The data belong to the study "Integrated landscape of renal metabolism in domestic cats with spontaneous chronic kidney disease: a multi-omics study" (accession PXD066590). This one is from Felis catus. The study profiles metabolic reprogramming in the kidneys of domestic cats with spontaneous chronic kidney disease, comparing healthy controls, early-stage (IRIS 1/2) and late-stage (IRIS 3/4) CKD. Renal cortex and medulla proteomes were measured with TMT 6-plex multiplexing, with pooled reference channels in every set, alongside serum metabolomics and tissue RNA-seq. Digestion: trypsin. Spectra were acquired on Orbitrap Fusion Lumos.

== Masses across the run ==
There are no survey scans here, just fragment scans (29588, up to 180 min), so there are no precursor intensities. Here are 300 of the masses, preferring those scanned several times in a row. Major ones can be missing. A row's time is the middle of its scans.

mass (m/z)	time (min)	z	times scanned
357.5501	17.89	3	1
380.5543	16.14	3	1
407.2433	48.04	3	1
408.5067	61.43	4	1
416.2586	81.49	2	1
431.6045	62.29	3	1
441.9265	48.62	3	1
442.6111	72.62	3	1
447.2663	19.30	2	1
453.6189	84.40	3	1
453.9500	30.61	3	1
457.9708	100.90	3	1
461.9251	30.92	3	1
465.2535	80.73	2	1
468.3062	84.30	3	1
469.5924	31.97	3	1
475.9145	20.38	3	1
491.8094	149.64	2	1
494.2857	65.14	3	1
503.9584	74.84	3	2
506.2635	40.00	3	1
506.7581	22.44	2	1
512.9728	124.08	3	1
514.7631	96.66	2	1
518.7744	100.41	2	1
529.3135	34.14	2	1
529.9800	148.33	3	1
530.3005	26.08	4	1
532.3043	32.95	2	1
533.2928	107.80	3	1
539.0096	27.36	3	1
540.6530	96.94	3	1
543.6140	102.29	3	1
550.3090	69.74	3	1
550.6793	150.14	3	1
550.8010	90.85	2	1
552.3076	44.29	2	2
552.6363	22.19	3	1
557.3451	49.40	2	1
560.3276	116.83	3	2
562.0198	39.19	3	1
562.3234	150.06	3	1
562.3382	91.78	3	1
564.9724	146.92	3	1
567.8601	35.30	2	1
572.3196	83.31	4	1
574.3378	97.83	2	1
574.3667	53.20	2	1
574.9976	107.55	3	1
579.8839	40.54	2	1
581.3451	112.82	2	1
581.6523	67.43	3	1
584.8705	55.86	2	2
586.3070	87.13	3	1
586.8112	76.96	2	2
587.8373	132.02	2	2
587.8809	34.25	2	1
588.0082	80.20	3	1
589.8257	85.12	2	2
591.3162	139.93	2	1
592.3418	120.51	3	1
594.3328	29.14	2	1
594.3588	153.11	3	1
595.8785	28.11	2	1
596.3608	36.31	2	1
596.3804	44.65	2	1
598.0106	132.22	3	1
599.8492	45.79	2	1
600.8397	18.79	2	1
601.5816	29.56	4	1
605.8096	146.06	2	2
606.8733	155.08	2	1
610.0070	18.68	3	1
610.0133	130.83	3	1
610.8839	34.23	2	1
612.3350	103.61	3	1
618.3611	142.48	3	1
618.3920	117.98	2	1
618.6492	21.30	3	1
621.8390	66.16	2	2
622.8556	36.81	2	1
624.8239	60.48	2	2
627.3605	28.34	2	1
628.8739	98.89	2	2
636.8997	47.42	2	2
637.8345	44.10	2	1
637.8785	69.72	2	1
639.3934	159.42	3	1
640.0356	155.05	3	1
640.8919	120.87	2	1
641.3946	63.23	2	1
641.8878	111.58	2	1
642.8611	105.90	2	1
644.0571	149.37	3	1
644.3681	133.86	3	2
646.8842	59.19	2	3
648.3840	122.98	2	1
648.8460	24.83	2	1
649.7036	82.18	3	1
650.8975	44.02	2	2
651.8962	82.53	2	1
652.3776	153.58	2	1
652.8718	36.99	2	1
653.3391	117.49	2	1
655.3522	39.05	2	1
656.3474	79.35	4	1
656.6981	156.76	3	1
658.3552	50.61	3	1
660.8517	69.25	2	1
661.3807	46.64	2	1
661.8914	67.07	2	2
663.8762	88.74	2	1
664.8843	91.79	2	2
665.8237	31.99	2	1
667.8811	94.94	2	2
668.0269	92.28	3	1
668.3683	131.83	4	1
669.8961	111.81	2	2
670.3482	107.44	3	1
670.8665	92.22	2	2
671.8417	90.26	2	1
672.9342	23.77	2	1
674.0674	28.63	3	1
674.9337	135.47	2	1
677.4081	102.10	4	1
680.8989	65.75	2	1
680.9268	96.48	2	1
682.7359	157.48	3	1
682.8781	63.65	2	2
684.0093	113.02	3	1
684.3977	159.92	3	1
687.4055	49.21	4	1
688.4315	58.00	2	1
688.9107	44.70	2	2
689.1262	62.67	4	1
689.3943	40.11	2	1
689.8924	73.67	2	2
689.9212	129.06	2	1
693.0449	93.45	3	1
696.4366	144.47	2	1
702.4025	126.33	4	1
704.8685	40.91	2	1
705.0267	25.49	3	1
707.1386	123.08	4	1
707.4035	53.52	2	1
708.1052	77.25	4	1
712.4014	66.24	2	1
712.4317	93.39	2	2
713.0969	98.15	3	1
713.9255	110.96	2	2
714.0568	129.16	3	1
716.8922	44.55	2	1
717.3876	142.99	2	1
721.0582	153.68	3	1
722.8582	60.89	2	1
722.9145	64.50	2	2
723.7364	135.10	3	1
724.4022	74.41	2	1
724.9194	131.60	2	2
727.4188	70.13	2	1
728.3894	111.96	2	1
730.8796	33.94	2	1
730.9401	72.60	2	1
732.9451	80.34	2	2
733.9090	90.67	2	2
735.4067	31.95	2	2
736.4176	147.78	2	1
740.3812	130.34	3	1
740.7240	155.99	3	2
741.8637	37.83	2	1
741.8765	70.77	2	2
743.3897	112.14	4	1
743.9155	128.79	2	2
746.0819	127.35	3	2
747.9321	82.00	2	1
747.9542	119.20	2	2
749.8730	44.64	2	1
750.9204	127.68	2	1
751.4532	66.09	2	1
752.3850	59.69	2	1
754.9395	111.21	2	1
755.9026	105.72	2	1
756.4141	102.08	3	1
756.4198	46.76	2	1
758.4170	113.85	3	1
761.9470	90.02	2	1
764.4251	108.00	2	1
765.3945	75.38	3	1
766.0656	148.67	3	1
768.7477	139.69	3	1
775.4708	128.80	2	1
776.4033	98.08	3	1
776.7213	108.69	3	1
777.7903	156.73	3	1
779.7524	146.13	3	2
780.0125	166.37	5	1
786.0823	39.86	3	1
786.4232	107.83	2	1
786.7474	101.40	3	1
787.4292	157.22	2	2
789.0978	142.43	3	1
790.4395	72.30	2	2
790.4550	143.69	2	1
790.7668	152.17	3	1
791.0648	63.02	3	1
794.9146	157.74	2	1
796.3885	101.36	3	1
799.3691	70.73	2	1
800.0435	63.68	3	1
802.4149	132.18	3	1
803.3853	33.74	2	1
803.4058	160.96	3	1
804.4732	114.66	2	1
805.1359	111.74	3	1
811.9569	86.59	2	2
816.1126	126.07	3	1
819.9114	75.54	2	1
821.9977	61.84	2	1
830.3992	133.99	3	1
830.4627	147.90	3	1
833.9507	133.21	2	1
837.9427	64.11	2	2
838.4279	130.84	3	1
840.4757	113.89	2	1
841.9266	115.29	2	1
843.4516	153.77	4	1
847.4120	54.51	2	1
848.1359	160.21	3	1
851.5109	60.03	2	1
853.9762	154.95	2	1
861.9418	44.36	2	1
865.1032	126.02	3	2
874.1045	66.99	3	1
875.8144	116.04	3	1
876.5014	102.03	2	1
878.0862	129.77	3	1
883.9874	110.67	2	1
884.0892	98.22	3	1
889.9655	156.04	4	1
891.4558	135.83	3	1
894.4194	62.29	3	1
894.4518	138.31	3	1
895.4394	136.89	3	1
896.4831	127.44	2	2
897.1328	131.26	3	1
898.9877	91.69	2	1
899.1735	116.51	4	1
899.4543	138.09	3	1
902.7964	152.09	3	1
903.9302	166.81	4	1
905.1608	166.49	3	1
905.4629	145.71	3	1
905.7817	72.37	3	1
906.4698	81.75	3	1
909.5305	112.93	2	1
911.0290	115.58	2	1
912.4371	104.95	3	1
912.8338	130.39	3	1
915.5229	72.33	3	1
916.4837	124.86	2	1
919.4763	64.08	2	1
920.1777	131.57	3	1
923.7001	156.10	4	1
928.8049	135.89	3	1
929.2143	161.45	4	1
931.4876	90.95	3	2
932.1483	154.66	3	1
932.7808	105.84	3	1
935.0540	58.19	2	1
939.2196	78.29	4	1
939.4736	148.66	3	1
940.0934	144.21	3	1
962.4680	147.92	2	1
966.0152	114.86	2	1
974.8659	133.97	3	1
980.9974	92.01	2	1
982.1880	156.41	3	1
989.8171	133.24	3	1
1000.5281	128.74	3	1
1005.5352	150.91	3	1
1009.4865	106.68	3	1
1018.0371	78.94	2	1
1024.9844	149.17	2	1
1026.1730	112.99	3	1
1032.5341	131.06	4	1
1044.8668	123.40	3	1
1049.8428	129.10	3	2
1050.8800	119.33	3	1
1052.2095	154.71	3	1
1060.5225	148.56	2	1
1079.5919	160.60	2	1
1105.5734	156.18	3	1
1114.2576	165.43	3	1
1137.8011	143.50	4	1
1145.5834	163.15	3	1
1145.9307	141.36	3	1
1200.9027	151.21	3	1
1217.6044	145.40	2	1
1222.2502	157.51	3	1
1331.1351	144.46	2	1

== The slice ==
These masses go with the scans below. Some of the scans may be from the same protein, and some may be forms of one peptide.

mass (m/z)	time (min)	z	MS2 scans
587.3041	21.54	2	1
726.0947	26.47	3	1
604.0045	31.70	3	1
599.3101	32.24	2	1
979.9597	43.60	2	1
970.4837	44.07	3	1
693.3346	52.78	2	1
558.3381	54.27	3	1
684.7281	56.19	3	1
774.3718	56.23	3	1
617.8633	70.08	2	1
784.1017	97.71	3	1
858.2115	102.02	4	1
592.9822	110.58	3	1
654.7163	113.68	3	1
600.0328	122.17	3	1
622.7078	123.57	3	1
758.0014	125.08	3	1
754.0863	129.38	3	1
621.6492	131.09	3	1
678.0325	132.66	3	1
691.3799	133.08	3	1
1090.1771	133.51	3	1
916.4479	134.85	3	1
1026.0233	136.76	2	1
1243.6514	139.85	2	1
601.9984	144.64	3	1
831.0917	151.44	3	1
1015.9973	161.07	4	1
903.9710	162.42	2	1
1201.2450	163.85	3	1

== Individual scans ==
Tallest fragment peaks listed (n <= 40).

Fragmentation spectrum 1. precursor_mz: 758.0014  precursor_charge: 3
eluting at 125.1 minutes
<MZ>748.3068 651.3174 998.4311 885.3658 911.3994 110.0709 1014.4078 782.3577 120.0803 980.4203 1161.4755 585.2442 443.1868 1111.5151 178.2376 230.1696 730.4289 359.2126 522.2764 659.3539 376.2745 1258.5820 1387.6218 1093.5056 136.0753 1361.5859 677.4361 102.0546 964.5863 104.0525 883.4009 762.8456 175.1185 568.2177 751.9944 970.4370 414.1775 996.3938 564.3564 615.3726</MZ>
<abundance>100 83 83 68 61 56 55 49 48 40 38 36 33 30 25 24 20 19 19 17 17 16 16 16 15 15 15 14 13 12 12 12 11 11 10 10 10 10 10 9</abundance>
Peptide call: [TMT6plex]-EYEMESLFEHYC[Carbamidomethyl]YSR [99%]
Ion assignments:
  102.05 Imm-E
  104.05 Imm-M
  110.07 Imm-H
  120.08 Imm-F
  136.08 Imm-Y
  175.12 y1
  230.17 cleaved tag
  359.21 b1
  414.18 int FEH
  443.19 y6^2+
  522.28 b2
  568.22 y4-NH3
  585.24 y4
  651.32 b3
  748.31 y5
  751.99 parent-H2O^3+
  762.85 b10^2+
  782.36 b4
  883.40 a5
  885.37 y6
  911.40 b5
  970.44 a6
  980.42 b6-H2O
  996.39 y7-H2O
  998.43 b6
  1014.41 y7
  1093.51 b7-H2O
  1111.52 b7
  1161.48 y8
  1258.58 b8
  1361.59 y10
  1387.62 b9

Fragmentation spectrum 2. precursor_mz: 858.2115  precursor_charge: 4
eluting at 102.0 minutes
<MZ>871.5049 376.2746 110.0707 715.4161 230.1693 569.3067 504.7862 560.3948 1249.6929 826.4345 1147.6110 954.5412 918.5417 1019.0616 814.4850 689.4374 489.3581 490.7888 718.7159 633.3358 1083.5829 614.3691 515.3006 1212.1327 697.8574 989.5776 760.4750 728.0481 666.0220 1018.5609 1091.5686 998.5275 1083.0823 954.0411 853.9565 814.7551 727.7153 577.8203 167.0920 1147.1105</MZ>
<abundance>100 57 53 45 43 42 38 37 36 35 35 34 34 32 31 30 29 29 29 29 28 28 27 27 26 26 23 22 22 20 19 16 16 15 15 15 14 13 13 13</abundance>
Peptide call: [TMT6plex]-GVEVTVGHEQEEGGK[TMT6plex]WPYAGTAEAIK[TMT6plex] [99%]
Ion assignments:
  110.07 Imm-H
  230.17 cleaved tag
  376.27 y1
  489.36 y2
  504.79 b8^2+
  515.30 b3
  560.39 y3
  569.31 b9^2+
  614.37 b4
  633.34 b10^2+
  689.44 y4
  697.86 b11^2+
  715.42 b5
  727.72 b16^3+
  728.05 b16^3+ iso1
  760.48 y5
  814.49 b6
  853.96 parent-NH3^4+
  871.50 b7
  918.54 y7
  954.04 y14^2+
  989.58 y8
  1018.56 y15^2+
  1019.06 y15^2+ iso1
  1083.08 y16^2+
  1083.58 y16^2+ iso1
  1147.11 y17^2+
  1249.69 y10

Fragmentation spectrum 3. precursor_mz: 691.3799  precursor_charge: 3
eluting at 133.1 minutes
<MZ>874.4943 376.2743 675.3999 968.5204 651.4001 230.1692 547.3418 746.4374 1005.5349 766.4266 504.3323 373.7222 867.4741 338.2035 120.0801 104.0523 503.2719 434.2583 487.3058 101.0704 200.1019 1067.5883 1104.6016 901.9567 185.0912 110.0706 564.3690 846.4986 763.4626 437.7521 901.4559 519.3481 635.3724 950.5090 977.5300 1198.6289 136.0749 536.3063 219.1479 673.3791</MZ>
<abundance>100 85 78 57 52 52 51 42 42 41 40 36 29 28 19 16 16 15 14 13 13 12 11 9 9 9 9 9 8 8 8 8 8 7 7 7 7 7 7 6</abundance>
Peptide call: [TMT6plex]-FGIQAQMVTTDFQK[TMT6plex] [99%]
Ion assignments:
  101.07 Imm-Q
  104.05 Imm-M
  120.08 Imm-F
  200.10 int QA
  230.17 cleaved tag
  376.27 y1
  434.26 b2
  487.31 y2-NH3
  504.33 y2
  519.35 a3
  547.34 b3
  651.40 y3
  675.40 b4
  746.44 b5
  766.43 y4
  846.50 a6
  867.47 y5
  874.49 b6
  950.51 y6-H2O
  968.52 y6
  1005.53 b7
  1067.59 y7
  1104.60 b8
  1198.63 y8

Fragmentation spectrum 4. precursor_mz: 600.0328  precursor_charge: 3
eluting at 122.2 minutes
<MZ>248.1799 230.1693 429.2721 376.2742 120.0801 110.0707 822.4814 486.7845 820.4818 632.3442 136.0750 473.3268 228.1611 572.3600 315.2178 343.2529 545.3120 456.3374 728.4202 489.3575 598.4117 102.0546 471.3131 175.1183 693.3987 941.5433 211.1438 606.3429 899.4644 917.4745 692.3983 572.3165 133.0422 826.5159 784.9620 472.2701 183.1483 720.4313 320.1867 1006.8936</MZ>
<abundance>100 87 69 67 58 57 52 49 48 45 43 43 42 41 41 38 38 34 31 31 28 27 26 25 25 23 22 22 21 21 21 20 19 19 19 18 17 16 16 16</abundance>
Peptide call: [TMT6plex]-LLAAIDDIDRPK[TMT6plex] [99%]
Ion assignments:
  230.17 cleaved tag
  315.22 y3^2+
  343.25 b1
  376.27 y1
  429.27 y5^2+
  456.34 b2
  473.33 y2
  486.78 y6^2+
  598.41 b4
  728.42 y11^2+
  826.52 b6
  941.54 b7

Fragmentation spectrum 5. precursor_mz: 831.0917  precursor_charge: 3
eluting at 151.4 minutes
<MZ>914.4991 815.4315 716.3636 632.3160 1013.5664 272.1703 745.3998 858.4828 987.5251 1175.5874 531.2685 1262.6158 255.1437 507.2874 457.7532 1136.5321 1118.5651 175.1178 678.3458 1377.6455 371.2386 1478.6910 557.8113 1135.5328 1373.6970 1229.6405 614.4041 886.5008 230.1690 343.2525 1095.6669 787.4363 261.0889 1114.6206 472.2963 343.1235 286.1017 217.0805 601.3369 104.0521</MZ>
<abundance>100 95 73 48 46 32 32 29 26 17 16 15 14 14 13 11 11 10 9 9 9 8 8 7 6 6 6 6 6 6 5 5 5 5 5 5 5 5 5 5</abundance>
Peptide call: [TMT6plex]-IEEDVVVTDSGMELLTC[Carbamidomethyl]VPR [99%]
Ion assignments:
  104.05 Imm-M
  175.12 y1
  217.08 int TD
  230.17 cleaved tag
  255.14 y2-NH3
  261.09 int ME
  272.17 y2
  343.25 b1
  371.24 y3
  472.30 b2
  531.27 y4
  601.34 b3
  632.32 y5
  716.36 b4
  745.40 y6
  787.44 a5
  815.43 b5
  858.48 y7
  886.50 a6
  914.50 b6
  987.53 y8
  1013.57 b7
  1114.62 b8
  1118.57 y9
  1175.59 y10
  1229.64 b9
  1262.62 y11
  1373.70 b11
  1377.65 y12
  1478.69 y13

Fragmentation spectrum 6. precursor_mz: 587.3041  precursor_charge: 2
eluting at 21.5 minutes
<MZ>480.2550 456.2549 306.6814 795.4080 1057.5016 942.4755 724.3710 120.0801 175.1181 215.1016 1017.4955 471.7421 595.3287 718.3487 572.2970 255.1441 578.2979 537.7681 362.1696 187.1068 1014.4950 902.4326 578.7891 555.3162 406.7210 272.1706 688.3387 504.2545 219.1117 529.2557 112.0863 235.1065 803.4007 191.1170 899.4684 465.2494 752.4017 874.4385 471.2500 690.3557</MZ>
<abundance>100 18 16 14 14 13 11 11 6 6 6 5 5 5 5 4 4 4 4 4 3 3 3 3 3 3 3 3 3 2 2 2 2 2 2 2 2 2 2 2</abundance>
Peptide call: VDFAERPSPR [99%]
Ion assignments:
  112.09 Imm-R-NH3
  120.08 Imm-F
  175.12 y1
  187.11 a2
  191.12 int FA-CO
  215.10 b2
  219.11 int FA
  255.14 y2-NH3
  272.17 y2
  306.68 y5^2+
  362.17 b3
  406.72 y7^2+
  456.25 y4
  471.25 y8-H2O^2+
  471.74 y8-NH3^2+
  480.26 y8^2+
  504.25 int FAER
  529.26 y9-NH3^2+
  537.77 y9^2+
  578.30 parent-H2O^2+
  578.79 parent-NH3^2+
  595.33 y5-NH3
  690.36 a6
  718.35 b6
  724.37 y6-NH3
  795.41 y7-NH3
  874.44 a8
  902.43 b8
  942.48 y8-NH3
  1057.50 y9-NH3

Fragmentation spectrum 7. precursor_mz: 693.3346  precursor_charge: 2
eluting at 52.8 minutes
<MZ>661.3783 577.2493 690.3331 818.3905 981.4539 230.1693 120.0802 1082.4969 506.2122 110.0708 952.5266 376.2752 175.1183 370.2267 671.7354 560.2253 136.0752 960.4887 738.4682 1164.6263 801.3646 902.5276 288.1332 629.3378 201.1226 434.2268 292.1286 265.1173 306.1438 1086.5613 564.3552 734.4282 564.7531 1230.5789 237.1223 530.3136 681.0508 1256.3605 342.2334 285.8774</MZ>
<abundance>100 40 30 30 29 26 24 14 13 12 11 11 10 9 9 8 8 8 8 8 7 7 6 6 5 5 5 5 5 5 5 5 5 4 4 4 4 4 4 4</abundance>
Peptide call: unknown

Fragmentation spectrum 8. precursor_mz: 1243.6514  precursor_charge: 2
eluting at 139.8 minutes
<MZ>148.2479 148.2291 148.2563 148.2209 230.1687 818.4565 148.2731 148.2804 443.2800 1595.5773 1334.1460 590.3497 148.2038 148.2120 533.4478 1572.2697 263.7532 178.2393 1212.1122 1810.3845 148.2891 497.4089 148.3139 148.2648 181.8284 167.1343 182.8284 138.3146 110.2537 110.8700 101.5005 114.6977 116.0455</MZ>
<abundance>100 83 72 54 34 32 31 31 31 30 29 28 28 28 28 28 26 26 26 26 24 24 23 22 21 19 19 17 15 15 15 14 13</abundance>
Peptide call: [TMT6plex]-NVFIN[Deamidated]GIMYSPVSNTNEK[TMT6plex] [30%] or something unlisted [70%]
Ion assignments:
  230.17 cleaved tag
  443.28 b2
  590.35 b3
  818.46 b5

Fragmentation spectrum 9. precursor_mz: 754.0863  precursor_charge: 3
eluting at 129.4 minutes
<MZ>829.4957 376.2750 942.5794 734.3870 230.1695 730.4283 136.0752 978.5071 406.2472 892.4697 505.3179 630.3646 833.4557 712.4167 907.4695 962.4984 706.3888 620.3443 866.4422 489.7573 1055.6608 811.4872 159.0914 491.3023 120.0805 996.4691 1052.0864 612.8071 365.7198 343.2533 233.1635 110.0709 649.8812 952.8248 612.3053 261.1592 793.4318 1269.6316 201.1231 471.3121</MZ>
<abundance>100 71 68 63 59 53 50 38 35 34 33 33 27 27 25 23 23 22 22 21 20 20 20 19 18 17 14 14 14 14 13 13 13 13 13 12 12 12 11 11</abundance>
Peptide call: [TMT6plex]-IQSATVLLNEEVNDEK[TMT6plex] [99%]
Ion assignments:
  201.12 int TV
  230.17 cleaved tag
  343.25 b1
  376.28 y1
  471.31 b2
  505.32 y2
  620.34 y3
  712.42 b5-H2O
  730.43 b5
  734.39 y4
  811.49 b6-H2O
  829.50 b6
  833.46 y5
  942.58 b7
  962.50 y6
  1055.66 b8

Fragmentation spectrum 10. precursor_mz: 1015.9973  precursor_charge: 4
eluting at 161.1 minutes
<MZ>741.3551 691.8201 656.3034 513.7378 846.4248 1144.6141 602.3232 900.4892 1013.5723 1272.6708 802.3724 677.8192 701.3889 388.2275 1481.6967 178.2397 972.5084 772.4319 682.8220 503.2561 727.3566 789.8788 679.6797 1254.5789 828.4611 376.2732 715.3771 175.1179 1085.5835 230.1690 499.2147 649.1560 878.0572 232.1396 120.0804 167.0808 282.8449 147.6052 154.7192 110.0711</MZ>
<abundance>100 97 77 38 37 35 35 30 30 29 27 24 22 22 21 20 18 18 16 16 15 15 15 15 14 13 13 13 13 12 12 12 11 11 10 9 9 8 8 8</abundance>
Peptide call: [TMT6plex]-QAEEDSHLDGAVPIPAASGN[Deamidated]GADDLQQMIQAVVDNVR [85%] or [TMT6plex]-QAEEDSHLDGAVPIPAASGNGADDLQ[Deamidated]QMIQAVVDNVR [5%]
Ion assignments (best match):
  110.07 Imm-H
  175.12 y1
  230.17 cleaved tag
  388.23 y3
  499.21 int PAASGN[Deamidated]
  503.26 y4
  513.74 b7^2+
  602.32 y5
  656.30 b10^2+
  682.82 b11-H2O^2+
  691.82 b11^2+
  701.39 y6
  741.36 b12^2+
  772.43 y7
  789.88 b13^2+
  802.37 b5
  846.42 b14^2+
  900.49 y8
  1013.57 y9
  1144.61 y10
  1254.58 b9
  1272.67 y11
  1481.70 b12

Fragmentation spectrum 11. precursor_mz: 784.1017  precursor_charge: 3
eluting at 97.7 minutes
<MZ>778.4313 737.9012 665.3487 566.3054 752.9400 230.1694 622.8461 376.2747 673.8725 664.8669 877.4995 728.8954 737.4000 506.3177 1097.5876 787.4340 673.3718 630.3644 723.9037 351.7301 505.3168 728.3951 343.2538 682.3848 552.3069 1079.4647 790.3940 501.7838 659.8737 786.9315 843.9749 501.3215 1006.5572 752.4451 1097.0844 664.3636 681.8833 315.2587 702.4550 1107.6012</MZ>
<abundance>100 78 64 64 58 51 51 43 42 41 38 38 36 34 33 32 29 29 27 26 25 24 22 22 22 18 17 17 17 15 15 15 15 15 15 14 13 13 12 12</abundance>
Peptide call: [TMT6plex]-K[TMT6plex]DNGEELTQVLC[Carbamidomethyl]EK[TMT6plex] [99%]
Ion assignments:
  230.17 cleaved tag
  351.73 b2^2+
  376.27 y1
  501.78 b5^2+
  505.32 y2
  566.31 b6^2+
  622.85 b7^2+
  664.36 b8-H2O^2+
  665.35 y3
  673.37 b8^2+
  673.87 b8^2+ iso1
  702.46 b2
  728.40 b9-H2O^2+
  728.90 b9-H2O^2+ iso1
  737.40 b9^2+
  778.43 y4
  786.93 b10^2+
  877.50 y5

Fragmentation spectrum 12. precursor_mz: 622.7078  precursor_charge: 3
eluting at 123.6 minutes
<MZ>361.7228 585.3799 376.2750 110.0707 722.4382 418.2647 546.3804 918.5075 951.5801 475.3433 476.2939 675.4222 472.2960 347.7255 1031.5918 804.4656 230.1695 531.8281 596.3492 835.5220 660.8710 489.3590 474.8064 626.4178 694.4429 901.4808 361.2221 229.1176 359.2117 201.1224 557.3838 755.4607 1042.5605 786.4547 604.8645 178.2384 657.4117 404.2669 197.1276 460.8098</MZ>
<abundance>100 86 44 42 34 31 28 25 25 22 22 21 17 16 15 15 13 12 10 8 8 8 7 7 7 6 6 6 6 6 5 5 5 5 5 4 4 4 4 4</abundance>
Peptide call: [TMT6plex]-ELLHLLNEEAVK[TMT6plex] [99%]
Ion assignments:
  110.07 Imm-H
  230.17 cleaved tag
  359.21 b1
  361.72 b4^2+
  376.28 y1
  418.26 b5^2+
  472.30 b2
  474.81 b6^2+
  475.34 y2
  531.83 b7^2+
  546.38 y3
  557.38 a3
  585.38 b3
  596.35 b8^2+
  657.41 y4-H2O
  660.87 b9^2+
  675.42 y4
  694.44 a4
  722.44 b4
  786.45 y5-H2O
  804.47 y5
  835.52 b5
  901.48 y6-NH3
  918.51 y6
  1031.59 y7

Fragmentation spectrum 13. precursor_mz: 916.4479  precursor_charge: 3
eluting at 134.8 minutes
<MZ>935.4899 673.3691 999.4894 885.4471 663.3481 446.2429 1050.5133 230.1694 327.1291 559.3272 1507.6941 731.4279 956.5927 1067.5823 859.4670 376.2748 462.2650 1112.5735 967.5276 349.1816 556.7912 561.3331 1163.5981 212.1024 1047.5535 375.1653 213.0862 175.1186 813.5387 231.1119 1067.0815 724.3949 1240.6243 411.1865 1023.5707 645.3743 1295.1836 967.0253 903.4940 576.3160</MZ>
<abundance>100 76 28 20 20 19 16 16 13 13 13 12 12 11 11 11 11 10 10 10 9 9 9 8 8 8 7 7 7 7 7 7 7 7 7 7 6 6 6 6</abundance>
Peptide call: [TMT6plex]-TDLNPDNLQGGDDLDPNYVLSSR [99%]
Ion assignments:
  175.12 y1
  212.10 int NP
  213.09 int PD
  230.17 cleaved tag
  327.13 int NPD
  349.18 y3
  375.17 int PNY
  446.24 b2
  462.27 y4
  559.33 b3
  561.33 y5
  645.37 a4
  673.37 b4
  724.39 y6
  885.45 b6
  935.49 y8
  999.49 b7
  1050.51 y9
  1112.57 b8
  1163.60 y10
  1240.62 b9
  1507.69 y14

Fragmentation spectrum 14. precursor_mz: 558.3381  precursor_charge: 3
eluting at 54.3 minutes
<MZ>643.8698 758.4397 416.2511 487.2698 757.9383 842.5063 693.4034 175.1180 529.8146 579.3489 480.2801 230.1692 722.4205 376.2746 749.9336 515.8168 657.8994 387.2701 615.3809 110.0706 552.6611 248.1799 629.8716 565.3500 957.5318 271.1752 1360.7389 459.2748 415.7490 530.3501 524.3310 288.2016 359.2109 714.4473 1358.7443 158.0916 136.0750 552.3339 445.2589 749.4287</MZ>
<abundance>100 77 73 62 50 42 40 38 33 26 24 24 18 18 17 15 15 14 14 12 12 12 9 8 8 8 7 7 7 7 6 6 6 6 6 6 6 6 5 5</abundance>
Peptide call: [TMT6plex]-EK[TMT6plex]DQVVEVLR [99%]
Ion assignments:
  158.09 y1-NH3
  175.12 y1
  230.17 cleaved tag
  271.18 y2-NH3
  288.20 y2
  359.21 b1
  387.27 y3
  416.25 b3^2+
  480.28 b4^2+
  529.81 b5^2+
  552.33 parent-H2O^3+
  552.66 parent-NH3^3+
  579.35 b6^2+
  615.38 y5
  643.87 b7^2+
  657.90 y9^2+
  693.40 b8^2+
  714.45 y6
  842.51 y7
  957.53 y8

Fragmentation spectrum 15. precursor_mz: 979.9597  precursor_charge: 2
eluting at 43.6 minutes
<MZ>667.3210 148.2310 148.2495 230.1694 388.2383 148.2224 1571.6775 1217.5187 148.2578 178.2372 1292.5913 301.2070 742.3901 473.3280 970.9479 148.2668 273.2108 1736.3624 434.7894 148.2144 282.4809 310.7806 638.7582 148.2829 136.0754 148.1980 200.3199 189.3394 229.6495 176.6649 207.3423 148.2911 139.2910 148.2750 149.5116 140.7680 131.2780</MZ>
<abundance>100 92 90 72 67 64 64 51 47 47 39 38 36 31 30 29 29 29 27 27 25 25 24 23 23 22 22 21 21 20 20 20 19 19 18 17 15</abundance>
Peptide call: [TMT6plex]-ASPEQSYQGDMYPTR [90%]
Ion assignments:
  136.08 Imm-Y
  230.17 cleaved tag
  273.21 a1
  301.21 b1
  388.24 b2
  667.32 y5
  742.39 b5
  970.95 parent-H2O^2+
  1217.52 y10
  1292.59 b10
  1571.68 y13

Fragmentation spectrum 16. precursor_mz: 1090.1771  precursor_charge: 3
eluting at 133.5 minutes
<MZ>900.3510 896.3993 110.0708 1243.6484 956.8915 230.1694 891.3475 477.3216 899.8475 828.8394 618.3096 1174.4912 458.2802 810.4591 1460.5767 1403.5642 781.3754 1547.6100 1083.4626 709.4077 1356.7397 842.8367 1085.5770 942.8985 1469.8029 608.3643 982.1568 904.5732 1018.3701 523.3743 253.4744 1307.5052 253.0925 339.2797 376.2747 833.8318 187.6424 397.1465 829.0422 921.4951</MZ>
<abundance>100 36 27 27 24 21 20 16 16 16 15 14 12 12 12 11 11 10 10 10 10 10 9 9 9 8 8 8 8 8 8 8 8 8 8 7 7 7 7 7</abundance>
Peptide call: [TMT6plex]-VEC[Carbamidomethyl]YDYDNDGSHDLIGTFQTTMTK[TMT6plex] [99%]
Ion assignments:
  110.07 Imm-H
  230.17 cleaved tag
  253.09 int HD
  376.27 y1
  397.15 int DGSH
  458.28 b2
  477.32 y2
  608.36 y3
  618.31 b3
  709.41 y4
  781.38 b4
  810.46 y5
  833.83 b12-H2O^2+
  842.84 b12^2+
  891.35 b13-H2O^2+
  896.40 b5
  900.35 b13^2+
  921.50 y6-NH3
  956.89 b14^2+
  1083.46 b17-H2O^2+
  1085.58 y7
  1174.49 b7
  1243.65 y9
  1356.74 y10
  1403.56 b9
  1460.58 b10
  1469.80 y11
  1547.61 b11

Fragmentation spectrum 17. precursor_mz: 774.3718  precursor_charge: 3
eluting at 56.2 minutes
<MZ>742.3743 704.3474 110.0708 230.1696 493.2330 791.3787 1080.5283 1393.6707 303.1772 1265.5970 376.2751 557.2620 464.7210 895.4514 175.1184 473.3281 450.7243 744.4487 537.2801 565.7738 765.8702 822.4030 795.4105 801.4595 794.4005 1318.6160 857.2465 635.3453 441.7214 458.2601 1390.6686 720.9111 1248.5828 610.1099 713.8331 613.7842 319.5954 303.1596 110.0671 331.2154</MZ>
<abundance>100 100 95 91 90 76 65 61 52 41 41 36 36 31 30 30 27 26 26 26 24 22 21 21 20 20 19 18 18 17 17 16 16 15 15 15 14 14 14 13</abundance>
Peptide call: [TMT6plex]-VMEDSHGAGQGQTEELTFR [99%]
Ion assignments:
  110.07 Imm-H
  175.12 y1
  230.17 cleaved tag
  464.72 b6^2+
  493.23 b7^2+
  557.26 b9^2+
  704.35 b4
  713.83 b12^2+
  765.87 y14^2+
  791.38 b5
  794.40 y6
  895.45 y7
  1080.53 y9
  1248.58 y11-NH3
  1265.60 y11
  1393.67 y13

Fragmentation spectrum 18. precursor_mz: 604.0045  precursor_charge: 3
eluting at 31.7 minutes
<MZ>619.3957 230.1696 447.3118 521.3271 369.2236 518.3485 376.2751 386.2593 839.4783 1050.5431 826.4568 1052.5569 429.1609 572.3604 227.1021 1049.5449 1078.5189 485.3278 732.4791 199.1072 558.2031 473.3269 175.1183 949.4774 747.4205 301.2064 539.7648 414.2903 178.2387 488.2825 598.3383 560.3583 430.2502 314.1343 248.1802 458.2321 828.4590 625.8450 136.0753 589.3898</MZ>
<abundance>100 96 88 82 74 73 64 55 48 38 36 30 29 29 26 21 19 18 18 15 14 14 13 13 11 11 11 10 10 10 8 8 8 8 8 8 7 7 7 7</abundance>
Peptide call: YK[TMT6plex]PESDELTAAK[TMT6plex] [99%]
Ion assignments:
  136.08 Imm-Y
  199.11 int PE-CO
  227.10 int PE
  230.17 cleaved tag
  314.13 int PES
  376.28 y1
  429.16 int PESD
  447.31 y2
  518.35 y3
  521.33 b2
  539.76 b7^2+
  558.20 int PESDE
  619.40 y4
  732.48 y5
  747.42 b4
  949.48 b6
  1078.52 b7

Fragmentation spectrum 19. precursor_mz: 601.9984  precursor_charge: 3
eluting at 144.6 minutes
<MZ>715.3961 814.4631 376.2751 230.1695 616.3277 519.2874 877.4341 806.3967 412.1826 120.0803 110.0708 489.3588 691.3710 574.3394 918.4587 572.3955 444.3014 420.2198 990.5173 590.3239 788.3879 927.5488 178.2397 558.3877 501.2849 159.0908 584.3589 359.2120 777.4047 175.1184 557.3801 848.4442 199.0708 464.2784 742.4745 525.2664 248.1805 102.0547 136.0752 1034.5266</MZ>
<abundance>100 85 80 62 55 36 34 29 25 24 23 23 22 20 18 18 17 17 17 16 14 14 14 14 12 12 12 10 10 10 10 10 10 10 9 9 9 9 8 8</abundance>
Peptide call: [TMT6plex]-EWAVVLADTAVTSGR [99%]
Ion assignments:
  102.05 Imm-E
  159.09 Imm-W
  175.12 y1
  230.17 cleaved tag
  359.21 b1
  420.22 y4
  519.29 y5
  590.32 y6
  616.33 b3
  691.37 y7
  715.40 b4
  788.39 y8-H2O
  806.40 y8
  814.46 b5
  877.43 y9
  927.55 b6
  990.52 y10

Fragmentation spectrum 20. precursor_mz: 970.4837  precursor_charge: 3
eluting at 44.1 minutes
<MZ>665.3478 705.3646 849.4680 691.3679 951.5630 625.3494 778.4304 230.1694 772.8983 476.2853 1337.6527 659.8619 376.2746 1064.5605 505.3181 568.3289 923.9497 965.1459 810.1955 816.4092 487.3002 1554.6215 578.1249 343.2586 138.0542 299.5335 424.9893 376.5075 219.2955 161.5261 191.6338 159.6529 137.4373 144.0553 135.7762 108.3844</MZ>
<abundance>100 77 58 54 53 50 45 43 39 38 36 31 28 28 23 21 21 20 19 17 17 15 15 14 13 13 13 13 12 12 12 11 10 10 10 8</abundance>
Peptide call: [TMT6plex]-K[TMT6plex]YSNPSNC[Carbamidomethyl]YSGESQAIC[Carbamidomethyl]EK[TMT6plex] [99%]
Ion assignments:
  230.17 cleaved tag
  376.27 y1
  476.29 b4^2+
  505.32 y2
  568.33 b6^2+
  625.35 b7^2+
  665.35 y3
  705.36 b8^2+
  778.43 y4
  849.47 y5
  951.56 b4
  1064.56 y7
  1337.65 y10

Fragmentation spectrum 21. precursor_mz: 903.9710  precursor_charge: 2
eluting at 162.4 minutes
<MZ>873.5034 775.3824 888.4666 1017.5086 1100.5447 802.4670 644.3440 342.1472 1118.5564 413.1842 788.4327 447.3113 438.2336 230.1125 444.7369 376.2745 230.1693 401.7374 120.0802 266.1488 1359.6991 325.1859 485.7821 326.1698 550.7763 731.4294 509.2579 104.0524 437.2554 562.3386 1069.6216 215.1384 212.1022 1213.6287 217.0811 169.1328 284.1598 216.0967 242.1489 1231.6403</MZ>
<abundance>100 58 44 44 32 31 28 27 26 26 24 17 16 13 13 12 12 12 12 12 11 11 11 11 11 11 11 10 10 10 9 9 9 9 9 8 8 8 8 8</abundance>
Peptide call: [TMT6plex]-AVEDMLETLQITQS [99%]
Ion assignments:
  104.05 Imm-M
  216.10 y2-H2O
  217.08 y2-NH3
  230.17 cleaved tag
  644.34 b4
  775.38 b5
  888.47 b6
  1017.51 b7
  1100.54 b8-H2O
  1118.56 b8
  1213.63 b9-H2O
  1231.64 b9
  1359.70 b10

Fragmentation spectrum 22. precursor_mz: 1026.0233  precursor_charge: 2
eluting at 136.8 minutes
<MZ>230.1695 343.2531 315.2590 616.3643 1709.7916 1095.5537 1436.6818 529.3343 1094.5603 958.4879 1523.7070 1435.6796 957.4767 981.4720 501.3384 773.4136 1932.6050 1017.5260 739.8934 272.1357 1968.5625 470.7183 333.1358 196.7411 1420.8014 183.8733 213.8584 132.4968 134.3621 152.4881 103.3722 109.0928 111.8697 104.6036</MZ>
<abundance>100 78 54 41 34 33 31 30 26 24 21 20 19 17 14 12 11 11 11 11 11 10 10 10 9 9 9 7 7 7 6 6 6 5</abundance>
Peptide call: [TMT6plex]-LWSPEDITSVGNAYNR [90%]
Ion assignments:
  230.17 cleaved tag
  272.14 y2-NH3
  315.26 a1
  343.25 b1
  501.34 a2
  529.33 b2
  616.36 b3
  981.47 y9
  1094.56 y10
  1435.68 y13
  1436.68 y13 iso1

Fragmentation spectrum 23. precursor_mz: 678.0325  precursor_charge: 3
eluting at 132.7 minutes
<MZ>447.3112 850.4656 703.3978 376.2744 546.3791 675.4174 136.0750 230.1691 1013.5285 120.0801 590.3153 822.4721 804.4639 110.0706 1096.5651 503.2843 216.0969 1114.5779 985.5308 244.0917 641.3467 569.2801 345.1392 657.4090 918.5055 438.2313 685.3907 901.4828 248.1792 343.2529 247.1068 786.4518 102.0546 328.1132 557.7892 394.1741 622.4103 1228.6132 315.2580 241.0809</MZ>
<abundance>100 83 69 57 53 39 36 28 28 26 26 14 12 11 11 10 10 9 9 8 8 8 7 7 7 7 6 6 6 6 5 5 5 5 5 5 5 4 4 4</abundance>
Peptide call: [TMT6plex]-LC[Carbamidomethyl]SLFYTNEEVAK[TMT6plex] [99%]
Ion assignments:
  102.05 Imm-E
  120.08 Imm-F
  136.08 Imm-Y
  216.10 int TN
  230.17 cleaved tag
  244.09 int NE
  315.26 a1
  343.25 b1
  345.14 int TNE
  376.27 y1
  447.31 y2
  503.28 b2
  546.38 y3
  590.32 b3
  657.41 y4-H2O
  675.42 y4
  685.39 b4-H2O
  703.40 b4
  786.45 y5-H2O
  804.46 y5
  822.47 a5
  850.47 b5
  901.48 y6-NH3
  918.51 y6
  985.53 a6
  1013.53 b6
  1096.57 b7-H2O
  1114.58 b7
  1228.61 b8

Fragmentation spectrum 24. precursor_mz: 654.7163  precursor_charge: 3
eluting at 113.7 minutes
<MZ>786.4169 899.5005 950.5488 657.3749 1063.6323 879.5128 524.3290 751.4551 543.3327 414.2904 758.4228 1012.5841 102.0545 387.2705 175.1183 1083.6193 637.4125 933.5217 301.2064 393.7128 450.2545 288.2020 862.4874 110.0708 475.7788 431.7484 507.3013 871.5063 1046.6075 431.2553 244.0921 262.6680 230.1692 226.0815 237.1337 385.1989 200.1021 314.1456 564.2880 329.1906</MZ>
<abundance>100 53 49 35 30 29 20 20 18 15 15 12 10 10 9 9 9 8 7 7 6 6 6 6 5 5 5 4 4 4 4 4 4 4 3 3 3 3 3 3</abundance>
Peptide call: [TMT6plex]-AIENELLAQNIHVIR [99%]
Ion assignments:
  102.05 Imm-E
  110.07 Imm-H
  175.12 y1
  200.10 int AQ
  226.08 int EN-H2O
  230.17 cleaved tag
  237.13 int HV
  244.09 int EN
  262.67 y4^2+
  288.20 y2
  301.21 b1
  314.15 int AQN
  387.27 y3
  414.29 b2
  431.75 y7-NH3^2+
  475.78 y8^2+
  507.30 y4-NH3
  524.33 y4
  543.33 b3
  637.41 y5
  657.37 b4
  751.46 y6
  758.42 a5
  786.42 b5
  862.49 y7-NH3
  871.51 a6
  879.51 y7
  899.50 b6
  933.52 y8-NH3
  950.55 y8
  1012.58 b7
  1046.61 y9-NH3
  1063.63 y9
  1083.62 b8

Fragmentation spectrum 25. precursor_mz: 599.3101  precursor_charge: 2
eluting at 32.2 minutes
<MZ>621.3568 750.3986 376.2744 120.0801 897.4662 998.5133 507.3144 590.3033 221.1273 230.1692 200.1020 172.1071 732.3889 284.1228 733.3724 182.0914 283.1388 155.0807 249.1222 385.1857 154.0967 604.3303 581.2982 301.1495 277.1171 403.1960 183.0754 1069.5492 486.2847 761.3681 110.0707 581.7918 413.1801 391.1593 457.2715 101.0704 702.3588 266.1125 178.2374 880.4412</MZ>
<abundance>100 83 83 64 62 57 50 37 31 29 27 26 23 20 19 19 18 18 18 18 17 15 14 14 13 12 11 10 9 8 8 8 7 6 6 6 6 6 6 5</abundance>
Peptide call: QATFENMK[TMT6plex] [99%]
Ion assignments:
  101.07 a1
  120.08 Imm-F
  172.11 a2
  182.09 b2-H2O
  183.08 b2-NH3
  200.10 b2
  221.13 int TF-CO
  230.17 cleaved tag
  249.12 int TF
  277.12 int FE
  283.14 b3-H2O
  284.12 b3-NH3
  301.15 b3
  376.27 y1
  391.16 int FEN
  507.31 y2
  590.30 parent-H2O^2+
  604.33 y3-NH3
  621.36 y3
  732.39 y4-H2O
  733.37 y4-NH3
  750.40 y4
  880.44 y5-NH3
  897.47 y5
  998.51 y6
  1069.55 y7

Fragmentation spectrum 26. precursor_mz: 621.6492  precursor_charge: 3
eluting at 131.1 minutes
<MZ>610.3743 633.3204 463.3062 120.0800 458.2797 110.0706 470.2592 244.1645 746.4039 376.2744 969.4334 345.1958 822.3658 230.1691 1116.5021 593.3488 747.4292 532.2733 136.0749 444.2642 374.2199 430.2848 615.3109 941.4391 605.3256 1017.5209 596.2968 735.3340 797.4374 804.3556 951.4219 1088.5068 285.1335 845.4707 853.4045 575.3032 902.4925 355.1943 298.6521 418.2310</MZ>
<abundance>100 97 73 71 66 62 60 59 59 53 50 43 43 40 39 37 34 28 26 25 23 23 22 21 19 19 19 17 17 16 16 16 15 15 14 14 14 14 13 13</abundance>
Peptide call: [TMT6plex]-DVMC[Carbamidomethyl]SFFHFSK[TMT6plex] [99%]
Ion assignments:
  110.07 Imm-H
  120.08 Imm-F
  230.17 cleaved tag
  285.13 int FH
  345.20 b1
  374.22 y4^2+
  376.27 y1
  444.26 b2
  463.31 y2
  575.30 b3
  593.35 y3-NH3
  610.37 y3
  735.33 b4
  747.43 y4
  804.36 b5-H2O
  822.37 b5
  941.44 a6
  951.42 b6-H2O
  969.43 b6
  1088.51 a7
  1116.50 b7

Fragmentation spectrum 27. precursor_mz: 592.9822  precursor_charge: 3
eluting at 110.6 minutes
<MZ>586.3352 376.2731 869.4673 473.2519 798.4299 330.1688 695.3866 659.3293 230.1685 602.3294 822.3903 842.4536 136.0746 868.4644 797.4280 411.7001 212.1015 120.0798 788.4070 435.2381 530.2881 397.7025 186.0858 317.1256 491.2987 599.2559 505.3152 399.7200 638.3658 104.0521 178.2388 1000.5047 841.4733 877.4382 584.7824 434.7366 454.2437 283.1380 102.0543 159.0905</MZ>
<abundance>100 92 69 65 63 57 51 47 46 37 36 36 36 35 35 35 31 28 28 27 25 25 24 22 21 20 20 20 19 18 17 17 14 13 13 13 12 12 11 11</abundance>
Peptide call: [TMT6plex]-YHEYIFGFDK[TMT6plex] [99%]
Ion assignments:
  102.05 Imm-E
  120.08 Imm-F
  136.07 Imm-Y
  230.17 cleaved tag
  330.17 b3^2+
  376.27 y1
  411.70 b4^2+
  491.30 y2
  530.29 b2
  638.37 y3
  659.33 b3
  695.39 y4
  822.39 b4
  842.45 y5

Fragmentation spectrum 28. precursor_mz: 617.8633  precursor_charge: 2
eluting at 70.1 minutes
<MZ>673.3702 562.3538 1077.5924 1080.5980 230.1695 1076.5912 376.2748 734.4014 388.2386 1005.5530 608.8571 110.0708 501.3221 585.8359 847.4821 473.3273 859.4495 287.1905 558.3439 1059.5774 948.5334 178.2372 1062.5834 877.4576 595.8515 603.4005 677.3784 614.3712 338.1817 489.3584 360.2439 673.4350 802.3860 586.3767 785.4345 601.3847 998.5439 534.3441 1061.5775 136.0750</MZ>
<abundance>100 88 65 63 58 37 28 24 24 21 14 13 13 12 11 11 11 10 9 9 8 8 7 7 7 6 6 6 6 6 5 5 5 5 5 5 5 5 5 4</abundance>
Peptide call: [TMT6plex]-GTIGDWK[TMT6plex] [99%]
Ion assignments:
  230.17 cleaved tag
  287.19 b1
  360.24 a2
  376.27 y1
  388.24 b2
  473.33 a3
  501.32 b3
  558.34 b4
  562.35 y2
  608.86 parent-H2O^2+
  673.37 b5
  677.38 y3
  734.40 y4
  847.48 y5
  859.45 b6
  948.53 y6

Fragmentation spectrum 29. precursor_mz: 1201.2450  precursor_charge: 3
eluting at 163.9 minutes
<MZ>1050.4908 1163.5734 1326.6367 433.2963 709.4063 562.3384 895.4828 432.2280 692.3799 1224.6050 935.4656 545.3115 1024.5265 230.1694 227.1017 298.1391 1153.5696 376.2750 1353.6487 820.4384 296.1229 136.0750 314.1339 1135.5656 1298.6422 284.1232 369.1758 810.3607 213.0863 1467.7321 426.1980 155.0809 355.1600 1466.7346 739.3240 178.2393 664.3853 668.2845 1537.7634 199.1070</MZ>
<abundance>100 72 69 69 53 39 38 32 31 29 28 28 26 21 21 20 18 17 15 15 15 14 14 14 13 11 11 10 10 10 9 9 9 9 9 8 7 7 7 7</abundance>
Peptide call: [TMT6plex]-SDLFQDDLYPDTAGPEAALEAEEWFEGK[TMT6plex] [99%]
Ion assignments:
  136.08 Imm-Y
  155.08 int GP
  199.11 int PE-CO
  213.09 int PD
  227.10 int PE
  230.17 cleaved tag
  284.12 int GPE
  296.12 int PDT-H2O
  298.14 int PEA
  314.13 int PDT
  355.16 int AGPE
  369.18 int PEAA
  376.28 y1
  432.23 b2
  433.30 y2
  545.31 b3
  562.34 y3
  664.39 a4
  692.38 b4
  709.41 y4
  820.44 b5
  895.48 y5
  935.47 b6
  1024.53 y6
  1050.49 b7
  1135.57 y7-H2O
  1153.57 y7
  1163.57 b8
  1224.61 y8
  1298.64 a9
  1326.64 b9
  1353.65 y9
  1466.73 y10
  1467.73 y10 iso1
  1537.76 y11

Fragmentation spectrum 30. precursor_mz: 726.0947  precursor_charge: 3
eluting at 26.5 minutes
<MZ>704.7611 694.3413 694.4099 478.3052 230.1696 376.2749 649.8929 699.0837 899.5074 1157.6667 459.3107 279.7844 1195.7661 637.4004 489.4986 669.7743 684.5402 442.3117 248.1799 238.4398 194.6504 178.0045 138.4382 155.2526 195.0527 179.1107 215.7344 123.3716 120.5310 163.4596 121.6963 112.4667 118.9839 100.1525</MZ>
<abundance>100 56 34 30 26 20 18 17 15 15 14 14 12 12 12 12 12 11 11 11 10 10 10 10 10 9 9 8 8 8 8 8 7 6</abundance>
Peptide call: unidentified

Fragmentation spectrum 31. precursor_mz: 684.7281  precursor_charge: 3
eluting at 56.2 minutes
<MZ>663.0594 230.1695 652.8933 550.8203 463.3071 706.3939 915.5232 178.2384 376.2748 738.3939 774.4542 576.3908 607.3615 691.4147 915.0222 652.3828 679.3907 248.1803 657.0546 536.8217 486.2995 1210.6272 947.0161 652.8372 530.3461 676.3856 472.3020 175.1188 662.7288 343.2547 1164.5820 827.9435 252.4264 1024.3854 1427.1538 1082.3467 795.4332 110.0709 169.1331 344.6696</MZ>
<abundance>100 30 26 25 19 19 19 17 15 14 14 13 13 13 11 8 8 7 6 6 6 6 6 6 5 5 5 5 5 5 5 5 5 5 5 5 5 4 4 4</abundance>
Peptide call: no peptide assigned

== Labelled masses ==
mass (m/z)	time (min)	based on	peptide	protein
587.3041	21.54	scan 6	VDFAERPSPR	Sulfotransferase (A0ABI7XJ22)
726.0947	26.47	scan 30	not assigned	-
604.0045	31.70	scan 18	YK[TMT6plex]PESDELTAAK[TMT6plex]	P4HB
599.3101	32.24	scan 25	QATFENMK[TMT6plex]	Sulfotransferase (A0ABI7XJ22)
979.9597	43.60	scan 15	[TMT6plex]-ASPEQSYQGDMYPTR	GPRC5C
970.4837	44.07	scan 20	[TMT6plex]-K[TMT6plex]YSNPSNC[Carbamidomethyl]YSGESQAIC[Carbamidomethyl]EK[TMT6plex]	A2M
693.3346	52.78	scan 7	not assigned	-
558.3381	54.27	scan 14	[TMT6plex]-EK[TMT6plex]DQVVEVLR	ILVBL
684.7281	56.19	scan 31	not assigned	-
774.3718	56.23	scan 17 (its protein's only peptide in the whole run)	[TMT6plex]-VMEDSHGAGQGQTEELTFR	FBLN2 (rests on one peptide)
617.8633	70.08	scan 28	[TMT6plex]-GTIGDWK[TMT6plex]	Sulfotransferase (A0ABI7XJ22)
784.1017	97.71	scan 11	[TMT6plex]-K[TMT6plex]DNGEELTQVLC[Carbamidomethyl]EK[TMT6plex]	CD34
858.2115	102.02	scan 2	[TMT6plex]-GVEVTVGHEQEEGGK[TMT6plex]WPYAGTAEAIK[TMT6plex]	ES1 protein homolog, mitochondrial (A0ABI7YWJ1)
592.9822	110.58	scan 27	[TMT6plex]-YHEYIFGFDK[TMT6plex]	HEXB
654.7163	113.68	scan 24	[TMT6plex]-AIENELLAQNIHVIR	GSS
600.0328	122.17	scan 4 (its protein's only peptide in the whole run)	[TMT6plex]-LLAAIDDIDRPK[TMT6plex]	VPS50 (rests on one peptide)
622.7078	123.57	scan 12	[TMT6plex]-ELLHLLNEEAVK[TMT6plex]	A2M
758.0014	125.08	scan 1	[TMT6plex]-EYEMESLFEHYC[Carbamidomethyl]YSR	PEPD
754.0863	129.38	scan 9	[TMT6plex]-IQSATVLLNEEVNDEK[TMT6plex]	UBE2Q2
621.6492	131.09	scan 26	[TMT6plex]-DVMC[Carbamidomethyl]SFFHFSK[TMT6plex]	Sulfotransferase (A0ABI7XJ22)
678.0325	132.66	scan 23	[TMT6plex]-LC[Carbamidomethyl]SLFYTNEEVAK[TMT6plex]	MATR3
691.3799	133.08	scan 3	[TMT6plex]-FGIQAQMVTTDFQK[TMT6plex]	PSMB3
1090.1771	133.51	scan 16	[TMT6plex]-VEC[Carbamidomethyl]YDYDNDGSHDLIGTFQTTMTK[TMT6plex]	CPNE3
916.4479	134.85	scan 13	[TMT6plex]-TDLNPDNLQGGDDLDPNYVLSSR	CKB
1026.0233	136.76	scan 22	[TMT6plex]-LWSPEDITSVGNAYNR	HEXB
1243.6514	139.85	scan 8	[TMT6plex]-NVFIN[Deamidated]GIMYSPVSNTNEK[TMT6plex] (only a guess)	A2M, if the peptide is right
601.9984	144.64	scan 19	[TMT6plex]-EWAVVLADTAVTSGR	SPRYD4
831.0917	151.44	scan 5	[TMT6plex]-IEEDVVVTDSGMELLTC[Carbamidomethyl]VPR	PEPD
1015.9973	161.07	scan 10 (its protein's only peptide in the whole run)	[TMT6plex]-QAEEDSHLDGAVPIPAASGN[Deamidated]GADDLQQMIQAVVDNVR	OTUD1 (rests on one peptide)
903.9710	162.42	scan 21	[TMT6plex]-AVEDMLETLQITQS	EMC2
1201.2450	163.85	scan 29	[TMT6plex]-SDLFQDDLYPDTAGPEAALEAEEWFEGK[TMT6plex]	Coronin (A0ABI8A3Z4)

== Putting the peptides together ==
- Scans 1 and 5: 2 peptides of Xaa-Pro dipeptidase (PEPD, A0ABI7X461). These scans cover residues 219-233 and 425-444 of its 467 residues.
- Scans 6, 25, 26 and 28: 4 peptides of Sulfotransferase (LOC101091113, A0ABI7XJ22). These scans cover residues 104-113, 144-154, 235-242 and 269-275 of its 308 residues.
- Scans 12 and 20: 2 peptides of Alpha-2-macroglobulin (A2M, A0ABI7YCN6). These scans cover residues 260-278 and 1155-1166 of its 1464 residues. Scan 8 may belong here too.
- Scans 22 and 27: 2 peptides of Beta-hexosaminidase subunit beta (HEXB, P49614). These scans cover residues 75-84 and 487-502 of its 531 residues.